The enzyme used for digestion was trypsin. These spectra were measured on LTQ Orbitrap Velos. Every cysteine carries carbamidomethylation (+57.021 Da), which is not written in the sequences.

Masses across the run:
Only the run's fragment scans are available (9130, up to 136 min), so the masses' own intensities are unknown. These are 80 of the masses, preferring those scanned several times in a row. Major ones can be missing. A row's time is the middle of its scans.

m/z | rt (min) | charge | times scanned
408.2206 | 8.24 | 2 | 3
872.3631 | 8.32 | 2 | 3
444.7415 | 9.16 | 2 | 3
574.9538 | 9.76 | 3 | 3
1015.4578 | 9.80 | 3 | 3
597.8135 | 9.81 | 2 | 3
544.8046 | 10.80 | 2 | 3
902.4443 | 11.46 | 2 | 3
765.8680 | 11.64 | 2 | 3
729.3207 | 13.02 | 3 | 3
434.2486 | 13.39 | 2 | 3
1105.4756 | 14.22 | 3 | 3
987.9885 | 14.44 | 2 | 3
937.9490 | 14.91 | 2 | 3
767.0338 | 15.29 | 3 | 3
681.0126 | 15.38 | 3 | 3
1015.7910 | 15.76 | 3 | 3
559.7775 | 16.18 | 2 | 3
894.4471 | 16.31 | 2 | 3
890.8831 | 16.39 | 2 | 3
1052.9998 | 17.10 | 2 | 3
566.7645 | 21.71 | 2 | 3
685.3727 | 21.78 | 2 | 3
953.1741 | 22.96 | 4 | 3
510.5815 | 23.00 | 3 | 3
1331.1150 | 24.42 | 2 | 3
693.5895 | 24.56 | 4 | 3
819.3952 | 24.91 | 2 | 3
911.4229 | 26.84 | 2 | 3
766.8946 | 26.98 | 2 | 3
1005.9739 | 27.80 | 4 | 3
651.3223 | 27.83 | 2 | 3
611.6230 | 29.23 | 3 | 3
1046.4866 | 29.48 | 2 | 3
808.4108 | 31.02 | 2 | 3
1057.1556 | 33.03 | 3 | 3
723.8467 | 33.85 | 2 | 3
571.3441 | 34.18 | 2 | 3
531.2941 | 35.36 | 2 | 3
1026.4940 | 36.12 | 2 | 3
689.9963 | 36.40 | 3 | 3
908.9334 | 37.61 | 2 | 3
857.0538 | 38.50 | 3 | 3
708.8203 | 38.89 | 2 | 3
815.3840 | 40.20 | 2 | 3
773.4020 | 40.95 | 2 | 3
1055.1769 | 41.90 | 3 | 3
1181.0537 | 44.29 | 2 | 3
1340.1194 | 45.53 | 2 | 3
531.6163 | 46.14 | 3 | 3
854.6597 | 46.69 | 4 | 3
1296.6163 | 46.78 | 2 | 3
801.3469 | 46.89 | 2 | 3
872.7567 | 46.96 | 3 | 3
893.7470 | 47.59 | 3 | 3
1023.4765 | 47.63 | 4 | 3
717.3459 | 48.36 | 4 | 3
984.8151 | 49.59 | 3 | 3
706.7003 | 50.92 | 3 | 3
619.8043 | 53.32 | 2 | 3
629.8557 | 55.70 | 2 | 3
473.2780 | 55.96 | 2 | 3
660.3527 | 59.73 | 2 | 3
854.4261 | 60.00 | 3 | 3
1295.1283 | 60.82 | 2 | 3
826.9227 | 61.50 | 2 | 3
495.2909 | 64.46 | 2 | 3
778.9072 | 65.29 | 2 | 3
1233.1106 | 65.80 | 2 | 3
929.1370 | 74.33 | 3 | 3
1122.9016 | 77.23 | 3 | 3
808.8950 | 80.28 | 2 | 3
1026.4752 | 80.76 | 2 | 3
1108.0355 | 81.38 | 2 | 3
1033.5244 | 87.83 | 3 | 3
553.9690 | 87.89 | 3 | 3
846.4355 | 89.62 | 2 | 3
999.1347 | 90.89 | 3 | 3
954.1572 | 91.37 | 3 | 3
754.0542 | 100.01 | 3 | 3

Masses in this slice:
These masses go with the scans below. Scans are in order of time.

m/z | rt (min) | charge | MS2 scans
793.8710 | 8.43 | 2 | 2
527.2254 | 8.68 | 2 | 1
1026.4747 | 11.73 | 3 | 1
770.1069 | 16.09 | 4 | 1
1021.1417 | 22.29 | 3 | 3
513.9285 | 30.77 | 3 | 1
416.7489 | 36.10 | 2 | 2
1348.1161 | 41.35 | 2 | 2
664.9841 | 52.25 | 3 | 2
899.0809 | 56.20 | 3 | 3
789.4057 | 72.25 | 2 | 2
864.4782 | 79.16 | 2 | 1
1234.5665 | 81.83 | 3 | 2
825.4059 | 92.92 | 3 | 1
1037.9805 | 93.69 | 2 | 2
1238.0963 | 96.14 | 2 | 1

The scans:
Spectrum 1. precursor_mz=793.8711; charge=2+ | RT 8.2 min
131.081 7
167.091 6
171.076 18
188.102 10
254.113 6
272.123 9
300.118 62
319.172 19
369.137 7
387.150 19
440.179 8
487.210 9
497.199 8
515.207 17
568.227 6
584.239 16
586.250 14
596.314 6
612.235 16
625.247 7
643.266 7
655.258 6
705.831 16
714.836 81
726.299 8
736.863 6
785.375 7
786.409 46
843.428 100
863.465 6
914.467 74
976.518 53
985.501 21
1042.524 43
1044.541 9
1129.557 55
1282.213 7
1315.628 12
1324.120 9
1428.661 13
Sequence: GTP(ox)GESGAAGPSGP(ox)IGSR, 0.35; alternatively GTP(ox)GESGAAGP(ox)SGPIGSR, 0.35
The fragments leave the site open.
Marked peaks for the first candidate:
m/z 319.17: y3
m/z 786.41: y8
m/z 843.43: y9
m/z 914.47: y10
m/z 985.50: y11
m/z 1042.52: y12
m/z 1129.56: y13
m/z 1315.63: y15
m/z 1428.66: y16
m/z 714.84: y16(2+)
m/z 272.12: b3
m/z 705.83: y16-H2O(2+)
m/z 254.11: b3-H2O
m/z 440.18: b5-H2O
m/z 726.30: b9-H2O
m/z 131.08: a2
m/z 171.08: int. P(ox)G
m/z 300.12: int. P(ox)GE
m/z 387.15: int. P(ox)GES
m/z 515.21: int. P(ox)GESGA

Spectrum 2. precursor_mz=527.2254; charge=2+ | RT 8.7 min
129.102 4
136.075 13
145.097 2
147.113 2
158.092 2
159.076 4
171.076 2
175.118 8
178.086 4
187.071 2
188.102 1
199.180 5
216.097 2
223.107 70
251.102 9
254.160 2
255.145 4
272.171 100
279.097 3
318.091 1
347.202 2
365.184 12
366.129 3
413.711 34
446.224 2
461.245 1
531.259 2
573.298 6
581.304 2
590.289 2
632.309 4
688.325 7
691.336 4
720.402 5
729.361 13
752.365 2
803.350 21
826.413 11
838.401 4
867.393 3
Sequence: SYN(deam)DSVDPR, 0.99
Marked peaks:
m/z 175.12: y1
m/z 272.17: y2
m/z 573.30: y5
m/z 688.33: y6
m/z 803.35: y7
m/z 251.10: b2
m/z 366.13: b3
m/z 158.09: y1-NH3
m/z 254.16: y2-H2O
m/z 255.15: y2-NH3
m/z 223.11: a2
m/z 279.10: int. YN(deam)
m/z 318.09: int. N(deam)DS
m/z 136.08: Imm-Y

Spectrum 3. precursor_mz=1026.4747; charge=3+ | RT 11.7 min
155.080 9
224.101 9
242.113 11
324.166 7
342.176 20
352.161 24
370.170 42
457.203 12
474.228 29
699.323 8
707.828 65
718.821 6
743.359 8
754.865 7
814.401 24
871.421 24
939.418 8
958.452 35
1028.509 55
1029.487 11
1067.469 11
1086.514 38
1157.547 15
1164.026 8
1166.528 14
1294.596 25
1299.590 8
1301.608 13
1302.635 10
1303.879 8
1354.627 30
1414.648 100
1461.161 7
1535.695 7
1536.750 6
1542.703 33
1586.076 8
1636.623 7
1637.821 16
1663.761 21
Sequence: GPSGAP(ox)GPDGNKGEAGAVGAP(ox)GSAGASGP(ox)GGLP(ox)GER, 0.35
Marked peaks:
m/z 474.23: y4
m/z 814.40: y8
m/z 871.42: y9
m/z 958.45: y10
m/z 1029.49: y11
m/z 1086.51: y12
m/z 1157.55: y13
m/z 1301.61: y15
m/z 1414.65: y16
m/z 707.83: y16(2+)
m/z 1542.70: y18
m/z 1354.63: y31(2+)
m/z 155.08: b2
m/z 242.11: b3
m/z 370.17: b5
m/z 718.82: b17(2+)
m/z 1535.70: b18
m/z 1663.76: b20
m/z 457.20: y4-NH3
m/z 342.18: y7-H2O(2+)
m/z 699.32: y16-NH3(2+)
m/z 224.10: b3-H2O
m/z 352.16: b5-H2O

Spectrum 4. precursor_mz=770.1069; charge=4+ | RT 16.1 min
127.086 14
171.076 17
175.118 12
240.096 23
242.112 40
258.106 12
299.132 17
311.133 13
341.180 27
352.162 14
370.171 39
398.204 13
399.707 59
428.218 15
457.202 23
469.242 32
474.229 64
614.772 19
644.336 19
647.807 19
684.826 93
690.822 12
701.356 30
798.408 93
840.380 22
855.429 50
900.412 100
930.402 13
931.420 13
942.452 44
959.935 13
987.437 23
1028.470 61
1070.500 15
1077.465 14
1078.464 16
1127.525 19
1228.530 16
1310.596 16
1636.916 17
Sequence: GPSGAP(ox)GP(ox)DGNKGEAGAVGAP(ox)GSAGASGPGGLP(ox)GER, 0.20; alternatively GP(ox)SGAP(ox)GPDGNKGEAGAVGAP(ox)GSAGASGPGGLP(ox)GER, 0.10
The fragments leave the site open.
Marked peaks for the first candidate:
m/z 175.12: y1
m/z 474.23: y4
m/z 644.34: y6
m/z 701.36: y7
m/z 798.41: y8
m/z 399.71: y8(2+)
m/z 855.43: y9
m/z 428.22: y9(2+)
m/z 942.45: y10
m/z 242.11: b3
m/z 299.13: b4
m/z 370.17: b5
m/z 840.38: b20(2+)
m/z 457.20: y4-NH3
m/z 690.82: y16-H2O(2+)
m/z 352.16: b5-H2O
m/z 959.94: b23-H2O(2+)
m/z 127.09: a2
m/z 171.08: int. P(ox)G
m/z 240.10: int. GEA-H2O
m/z 258.11: int. GEA
m/z 341.18: int. VGAP(ox)

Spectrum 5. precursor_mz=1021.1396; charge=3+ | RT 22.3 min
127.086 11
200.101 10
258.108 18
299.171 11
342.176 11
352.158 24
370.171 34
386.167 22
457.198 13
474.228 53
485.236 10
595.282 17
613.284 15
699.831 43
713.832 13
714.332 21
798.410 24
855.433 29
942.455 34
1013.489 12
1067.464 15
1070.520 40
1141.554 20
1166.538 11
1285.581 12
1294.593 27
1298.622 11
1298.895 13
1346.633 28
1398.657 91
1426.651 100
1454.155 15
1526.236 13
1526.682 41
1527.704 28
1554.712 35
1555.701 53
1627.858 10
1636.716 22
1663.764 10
Sequence: GPSGAP(ox)GPDGNKGEAGAVGAP(ox)GSAGASGPGGLP(ox)GER, 0.35
Marked peaks:
m/z 474.23: y4
m/z 798.41: y8
m/z 855.43: y9
m/z 942.46: y10
m/z 1013.49: y11
m/z 1070.52: y12
m/z 1141.55: y13
m/z 1398.66: y16
m/z 699.83: y16(2+)
m/z 1346.63: y31(2+)
m/z 1454.16: y34(2+)
m/z 370.17: b5
m/z 1663.76: b20
m/z 1294.59: b32(2+)
m/z 457.20: y4-NH3
m/z 342.18: y7-H2O(2+)
m/z 352.16: b5-H2O
m/z 1285.58: b32-H2O(2+)
m/z 127.09: a2
m/z 200.10: int. AGA
m/z 258.11: int. GEA
m/z 299.17: int. AGAV
m/z 386.17: int. P(ox)GSAG

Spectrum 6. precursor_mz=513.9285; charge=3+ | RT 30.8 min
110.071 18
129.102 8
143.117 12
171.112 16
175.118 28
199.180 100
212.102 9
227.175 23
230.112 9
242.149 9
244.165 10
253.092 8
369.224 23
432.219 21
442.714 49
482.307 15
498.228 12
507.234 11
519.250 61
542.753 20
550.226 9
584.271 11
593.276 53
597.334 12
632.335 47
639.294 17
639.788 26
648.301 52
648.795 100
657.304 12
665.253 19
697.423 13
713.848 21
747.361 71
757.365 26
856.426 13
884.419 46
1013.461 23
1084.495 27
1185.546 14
Sequence: LLQTAEHN(deam)ISGAER, 0.99
Marked peaks:
m/z 175.12: y1
m/z 432.22: y4
m/z 519.25: y5
m/z 632.34: y6
m/z 747.36: y7
m/z 884.42: y8
m/z 442.71: y8(2+)
m/z 1013.46: y9
m/z 507.23: y9(2+)
m/z 1084.50: y10
m/z 542.75: y10(2+)
m/z 1185.55: y11
m/z 593.28: y11(2+)
m/z 657.30: y12(2+)
m/z 713.85: y13(2+)
m/z 227.18: b2
m/z 498.23: y9-H2O(2+)
m/z 584.27: y11-H2O(2+)
m/z 648.30: y12-H2O(2+)
m/z 648.80: y12-NH3(2+)
m/z 199.18: a2
m/z 212.10: int. QT-H2O
m/z 230.11: int. QT
m/z 242.15: int. LQ
m/z 253.09: int. HN(deam)
m/z 110.07: Imm-H

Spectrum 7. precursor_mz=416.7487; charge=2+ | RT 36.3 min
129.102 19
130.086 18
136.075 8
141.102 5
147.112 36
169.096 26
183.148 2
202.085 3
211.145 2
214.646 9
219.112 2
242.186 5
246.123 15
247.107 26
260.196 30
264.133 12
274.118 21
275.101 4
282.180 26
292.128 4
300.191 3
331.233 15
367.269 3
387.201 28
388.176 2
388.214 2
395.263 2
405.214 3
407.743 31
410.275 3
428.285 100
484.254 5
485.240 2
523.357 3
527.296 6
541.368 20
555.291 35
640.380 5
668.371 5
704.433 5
Sequence: QYLPALK, 0.99
Marked peaks:
m/z 147.11: y1
m/z 260.20: y2
m/z 331.23: y3
m/z 428.29: y4
m/z 214.65: y4(2+)
m/z 541.37: y5
m/z 704.43: y6
m/z 292.13: b2
m/z 405.21: b3
m/z 129.10: y1-H2O
m/z 130.09: y1-NH3
m/z 242.19: y2-H2O
m/z 410.28: y4-H2O
m/z 274.12: b2-H2O
m/z 275.10: b2-NH3
m/z 387.20: b3-H2O
m/z 484.25: b4-H2O
m/z 485.24: b4-NH3
m/z 555.29: b5-H2O
m/z 668.37: b6-H2O
m/z 264.13: a2
m/z 407.74: parent-H2O(2+)
m/z 141.10: int. PA-CO
m/z 169.10: int. PA
m/z 183.15: int. LP-CO
m/z 211.15: int. LP
m/z 282.18: int. LPA
m/z 395.26: int. LPAL
m/z 136.08: Imm-Y

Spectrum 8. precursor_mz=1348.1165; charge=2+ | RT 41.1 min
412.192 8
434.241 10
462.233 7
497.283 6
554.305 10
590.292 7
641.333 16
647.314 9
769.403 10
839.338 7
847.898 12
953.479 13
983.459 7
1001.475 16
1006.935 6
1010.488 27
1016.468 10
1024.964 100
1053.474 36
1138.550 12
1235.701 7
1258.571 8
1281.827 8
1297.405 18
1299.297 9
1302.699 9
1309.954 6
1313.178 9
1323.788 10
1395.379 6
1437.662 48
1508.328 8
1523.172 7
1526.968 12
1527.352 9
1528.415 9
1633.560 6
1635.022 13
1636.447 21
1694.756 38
Sequence: GFSGLQGPP(ox)GSP(ox)GSP(ox)GEQGPSGASGPAGPR, 0.35
Marked peaks:
m/z 497.28: y5
m/z 554.31: y6
m/z 641.33: y7
m/z 769.40: y9
m/z 953.48: y11
m/z 1010.49: y12
m/z 1138.55: y13
m/z 1437.66: y16
m/z 1694.76: y19
m/z 847.90: y19(2+)
m/z 1024.96: y23(2+)
m/z 1053.47: y24(2+)
m/z 462.23: b5
m/z 590.29: b6
m/z 647.31: b7
m/z 1001.48: b11
m/z 1258.57: b14
m/z 1016.47: y23-NH3(2+)
m/z 983.46: b11-H2O
m/z 434.24: a5

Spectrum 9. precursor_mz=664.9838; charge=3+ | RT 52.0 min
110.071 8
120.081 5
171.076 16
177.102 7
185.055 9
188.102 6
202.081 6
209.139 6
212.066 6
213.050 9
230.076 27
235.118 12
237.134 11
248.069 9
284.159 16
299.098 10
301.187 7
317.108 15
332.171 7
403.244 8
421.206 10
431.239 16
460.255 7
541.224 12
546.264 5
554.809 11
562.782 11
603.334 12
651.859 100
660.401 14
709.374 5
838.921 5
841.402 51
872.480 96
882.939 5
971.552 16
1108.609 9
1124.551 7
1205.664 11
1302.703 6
Sequence: DNSCVDPPHVPN(deam)ATIVTR, 0.98
Marked peaks:
m/z 660.40: y6
m/z 872.48: y8
m/z 971.55: y9
m/z 1108.61: y10
m/z 554.81: y10(2+)
m/z 1205.66: y11
m/z 603.33: y11(2+)
m/z 1302.70: y12
m/z 651.86: y12(2+)
m/z 709.37: y13(2+)
m/z 838.92: y15(2+)
m/z 230.08: b2
m/z 317.11: b3
m/z 212.07: b2-H2O
m/z 213.05: b2-NH3
m/z 299.10: b3-H2O
m/z 202.08: a2
m/z 209.14: int. HV-CO
m/z 235.12: int. PH
m/z 237.13: int. HV
m/z 248.07: int. SC
m/z 332.17: int. PPH
m/z 431.24: int. PPHV
m/z 546.26: int. PHVPN(deam)
m/z 110.07: Imm-H

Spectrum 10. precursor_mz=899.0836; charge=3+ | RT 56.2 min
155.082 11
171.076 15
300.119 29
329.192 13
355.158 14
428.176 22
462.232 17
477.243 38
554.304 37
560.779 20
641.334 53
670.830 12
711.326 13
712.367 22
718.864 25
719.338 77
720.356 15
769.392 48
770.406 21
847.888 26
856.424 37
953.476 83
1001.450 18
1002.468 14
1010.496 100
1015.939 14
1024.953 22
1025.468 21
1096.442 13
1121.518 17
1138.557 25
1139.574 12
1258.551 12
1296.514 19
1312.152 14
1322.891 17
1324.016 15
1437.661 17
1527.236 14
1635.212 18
Sequence: GFSGLQGPP(ox)GSP(ox)GSP(ox)GEQGPSGASGPAGPR, 0.35
Marked peaks:
m/z 329.19: y3
m/z 554.30: y6
m/z 641.33: y7
m/z 712.37: y8
m/z 769.39: y9
m/z 856.42: y10
m/z 953.48: y11
m/z 477.24: y11(2+)
m/z 1010.50: y12
m/z 1138.56: y13
m/z 1437.66: y16
m/z 719.34: y16(2+)
m/z 847.89: y19(2+)
m/z 1024.95: y23(2+)
m/z 462.23: b5
m/z 1258.55: b14
m/z 1121.52: y13-NH3
m/z 560.78: y13-H2O(2+)
m/z 155.08: int. GP
m/z 171.08: int. P(ox)G
m/z 300.12: int. P(ox)GE
m/z 355.16: int. PP(ox)GS
m/z 428.18: int. P(ox)GEQ

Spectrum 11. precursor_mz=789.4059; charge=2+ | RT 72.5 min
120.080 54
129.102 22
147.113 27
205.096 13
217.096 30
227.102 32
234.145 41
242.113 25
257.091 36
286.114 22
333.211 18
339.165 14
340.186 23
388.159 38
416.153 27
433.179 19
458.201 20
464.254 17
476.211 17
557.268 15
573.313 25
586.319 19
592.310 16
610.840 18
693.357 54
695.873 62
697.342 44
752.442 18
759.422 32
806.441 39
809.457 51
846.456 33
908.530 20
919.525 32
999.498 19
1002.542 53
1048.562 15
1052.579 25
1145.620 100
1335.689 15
Sequence: FGGGNPELLTQMVSK, 0.90
Marked peaks:
m/z 147.11: y1
m/z 234.15: y2
m/z 333.21: y3
m/z 464.25: y4
m/z 592.31: y5
m/z 693.36: y6
m/z 806.44: y7
m/z 919.53: y8
m/z 1048.56: y9
m/z 1145.62: y10
m/z 573.31: y10(2+)
m/z 205.10: b2
m/z 433.18: b5
m/z 129.10: y1-H2O
m/z 416.15: b5-NH3
m/z 227.10: int. PE
m/z 286.11: int. GGGN
m/z 340.19: int. PEL
m/z 120.08: Imm-F

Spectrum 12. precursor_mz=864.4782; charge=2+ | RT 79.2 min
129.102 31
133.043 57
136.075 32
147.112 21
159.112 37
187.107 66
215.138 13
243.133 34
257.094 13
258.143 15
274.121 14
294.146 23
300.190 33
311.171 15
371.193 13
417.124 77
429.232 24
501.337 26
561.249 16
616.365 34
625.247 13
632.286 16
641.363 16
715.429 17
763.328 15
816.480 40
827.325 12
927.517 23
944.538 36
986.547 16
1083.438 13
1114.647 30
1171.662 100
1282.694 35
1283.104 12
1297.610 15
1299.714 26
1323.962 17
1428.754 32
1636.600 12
Sequence: SVIEQGGIQTVDQLIK, 0.99
Marked peaks:
m/z 147.11: y1
m/z 501.34: y4
m/z 616.37: y5
m/z 715.43: y6
m/z 816.48: y7
m/z 944.54: y8
m/z 1114.65: y10
m/z 1171.66: y11
m/z 1299.71: y12
m/z 1428.75: y13
m/z 187.11: b2
m/z 300.19: b3
m/z 429.23: b4
m/z 129.10: y1-H2O
m/z 927.52: y8-NH3
m/z 1282.69: y12-NH3
m/z 641.36: y12-H2O(2+)
m/z 159.11: a2
m/z 215.14: int. IE-CO
m/z 243.13: int. IE
m/z 371.19: int. IEQ

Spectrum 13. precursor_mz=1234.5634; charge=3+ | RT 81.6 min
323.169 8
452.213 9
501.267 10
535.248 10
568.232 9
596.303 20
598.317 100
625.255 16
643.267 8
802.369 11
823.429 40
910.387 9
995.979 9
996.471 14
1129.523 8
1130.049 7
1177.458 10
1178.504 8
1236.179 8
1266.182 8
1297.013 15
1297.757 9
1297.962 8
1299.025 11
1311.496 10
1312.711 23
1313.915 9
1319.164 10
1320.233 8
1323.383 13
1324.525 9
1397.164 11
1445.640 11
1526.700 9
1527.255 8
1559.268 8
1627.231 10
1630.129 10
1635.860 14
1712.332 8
Sequence: TGDSGPAGPP(ox)GP(ox)P(ox)GPPGP(ox)PGPPSGGYDFSFLPQPPQEK, 0.10; alternatively TGDSGPAGP(ox)PGPP(ox)GPP(ox)GP(ox)PGPPSGGYDFSFLPQPPQEK, 0.10; alternatively TGDSGPAGP(ox)PGP(ox)P(ox)GPPGPP(ox)GPPSGGYDFSFLPQPPQEK, 0.10
The fragments leave the site open.
Marked peaks for the first candidate:
m/z 501.27: y4
m/z 598.32: y5
m/z 823.43: y7
m/z 995.98: y18(2+)
m/z 643.27: b8
m/z 910.39: b11
m/z 568.23: b7-H2O
m/z 625.26: b8-H2O
m/z 323.17: int. PQP
m/z 452.21: int. PPQE
m/z 535.25: int. P(ox)P(ox)GPPG

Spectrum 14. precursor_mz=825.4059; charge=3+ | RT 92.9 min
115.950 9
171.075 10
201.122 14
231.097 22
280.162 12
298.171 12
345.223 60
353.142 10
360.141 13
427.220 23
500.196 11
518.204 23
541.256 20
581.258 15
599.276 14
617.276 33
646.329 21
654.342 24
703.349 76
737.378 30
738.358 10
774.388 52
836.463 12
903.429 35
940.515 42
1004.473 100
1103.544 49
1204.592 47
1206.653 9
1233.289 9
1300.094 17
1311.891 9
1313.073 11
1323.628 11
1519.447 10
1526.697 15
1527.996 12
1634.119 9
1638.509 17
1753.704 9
Sequence: ASTEEVPSLENLTVTEAGWDGLR, 0.90
Marked peaks:
m/z 345.22: y3
m/z 646.33: y5
m/z 703.35: y6
m/z 774.39: y7
m/z 903.43: y8
m/z 1004.47: y9
m/z 1103.54: y10
m/z 1204.59: y11
m/z 518.20: b5
m/z 617.28: b6
m/z 500.20: b5-H2O
m/z 201.12: int. SL
m/z 231.10: int. TE
m/z 360.14: int. TEE
m/z 427.22: int. PSLE
m/z 541.26: int. PSLEN
m/z 654.34: int. PSLENL

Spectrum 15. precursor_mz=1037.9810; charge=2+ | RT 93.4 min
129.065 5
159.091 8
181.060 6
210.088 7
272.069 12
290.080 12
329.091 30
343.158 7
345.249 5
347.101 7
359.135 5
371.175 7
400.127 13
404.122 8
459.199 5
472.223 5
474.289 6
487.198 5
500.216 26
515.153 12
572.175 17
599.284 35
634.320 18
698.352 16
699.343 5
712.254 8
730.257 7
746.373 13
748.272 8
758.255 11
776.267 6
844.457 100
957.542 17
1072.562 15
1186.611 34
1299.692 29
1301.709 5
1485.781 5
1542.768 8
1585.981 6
Sequence: ECGADGWINDIPLCEVVK, 0.99
Marked peaks:
m/z 345.25: y3
m/z 474.29: y4
m/z 634.32: y5
m/z 844.46: y7
m/z 957.54: y8
m/z 1072.56: y9
m/z 1186.61: y10
m/z 1299.69: y11
m/z 1485.78: y12
m/z 290.08: b2
m/z 347.10: b3
m/z 776.27: b7
m/z 272.07: b2-H2O
m/z 329.09: b3-H2O
m/z 400.13: b4-H2O
m/z 515.15: b5-H2O
m/z 572.18: b6-H2O
m/z 758.26: b7-H2O
m/z 748.27: a7
m/z 129.07: int. GA
m/z 343.16: int. IND
m/z 359.14: int. DGW
m/z 371.18: int. PLC
m/z 404.12: int. CGAD
m/z 500.22: int. PLCE
m/z 599.28: int. PLCEV
m/z 698.35: int. PLCEVV
m/z 159.09: Imm-W

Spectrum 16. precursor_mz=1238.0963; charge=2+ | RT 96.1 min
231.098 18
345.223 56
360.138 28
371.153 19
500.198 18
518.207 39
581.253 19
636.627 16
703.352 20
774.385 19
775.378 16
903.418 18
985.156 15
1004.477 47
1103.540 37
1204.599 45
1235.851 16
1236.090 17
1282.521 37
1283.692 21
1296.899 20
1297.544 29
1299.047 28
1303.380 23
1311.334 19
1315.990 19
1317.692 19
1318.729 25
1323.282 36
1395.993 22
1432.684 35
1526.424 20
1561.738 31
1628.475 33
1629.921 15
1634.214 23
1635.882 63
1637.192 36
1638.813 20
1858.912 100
Compared with scan 14, the neutral mass is about 0.98 Da heavier. Recurring here: that scan's b5, y3, y6, y7, y8, y9, y10 and y11.
Sequence: ASTEEVPSLEN(deam)LTVTEAGWDGLR, 0.98
Marked peaks:
m/z 345.22: y3
m/z 703.35: y6
m/z 774.39: y7
m/z 903.42: y8
m/z 1004.48: y9
m/z 1103.54: y10
m/z 1204.60: y11
m/z 1317.69: y12
m/z 1432.68: y13
m/z 1561.74: y14
m/z 1858.91: y17
m/z 518.21: b5
m/z 371.15: b4-H2O
m/z 500.20: b5-H2O
m/z 231.10: int. TE
m/z 360.14: int. TEE

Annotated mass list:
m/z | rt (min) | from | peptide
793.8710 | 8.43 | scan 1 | GTP(ox)GESGAAGPSGP(ox)IGSR (only a guess)
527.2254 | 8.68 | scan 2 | SYN(deam)DSVDPR
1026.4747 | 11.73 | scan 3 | GPSGAP(ox)GPDGNKGEAGAVGAP(ox)GSAGASGP(ox)GGLP(ox)GER (only a guess)
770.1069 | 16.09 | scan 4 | GPSGAP(ox)GP(ox)DGNKGEAGAVGAP(ox)GSAGASGPGGLP(ox)GER (only a guess)
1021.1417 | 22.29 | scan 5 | GPSGAP(ox)GPDGNKGEAGAVGAP(ox)GSAGASGPGGLP(ox)GER (only a guess)
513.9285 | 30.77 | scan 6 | LLQTAEHN(deam)ISGAER
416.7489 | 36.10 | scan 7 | QYLPALK
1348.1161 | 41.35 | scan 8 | GFSGLQGPP(ox)GSP(ox)GSP(ox)GEQGPSGASGPAGPR (only a guess)
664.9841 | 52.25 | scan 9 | DNSCVDPPHVPN(deam)ATIVTR
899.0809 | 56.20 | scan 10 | GFSGLQGPP(ox)GSP(ox)GSP(ox)GEQGPSGASGPAGPR (only a guess)
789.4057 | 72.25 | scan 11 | FGGGNPELLTQMVSK
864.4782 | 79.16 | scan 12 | SVIEQGGIQTVDQLIK
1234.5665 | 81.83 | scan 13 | TGDSGPAGPP(ox)GP(ox)P(ox)GPPGP(ox)PGPPSGGYDFSFLPQPPQEK (only a guess)
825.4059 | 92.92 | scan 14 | ASTEEVPSLENLTVTEAGWDGLR
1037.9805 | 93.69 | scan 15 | ECGADGWINDIPLCEVVK
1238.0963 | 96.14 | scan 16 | ASTEEVPSLEN(deam)LTVTEAGWDGLR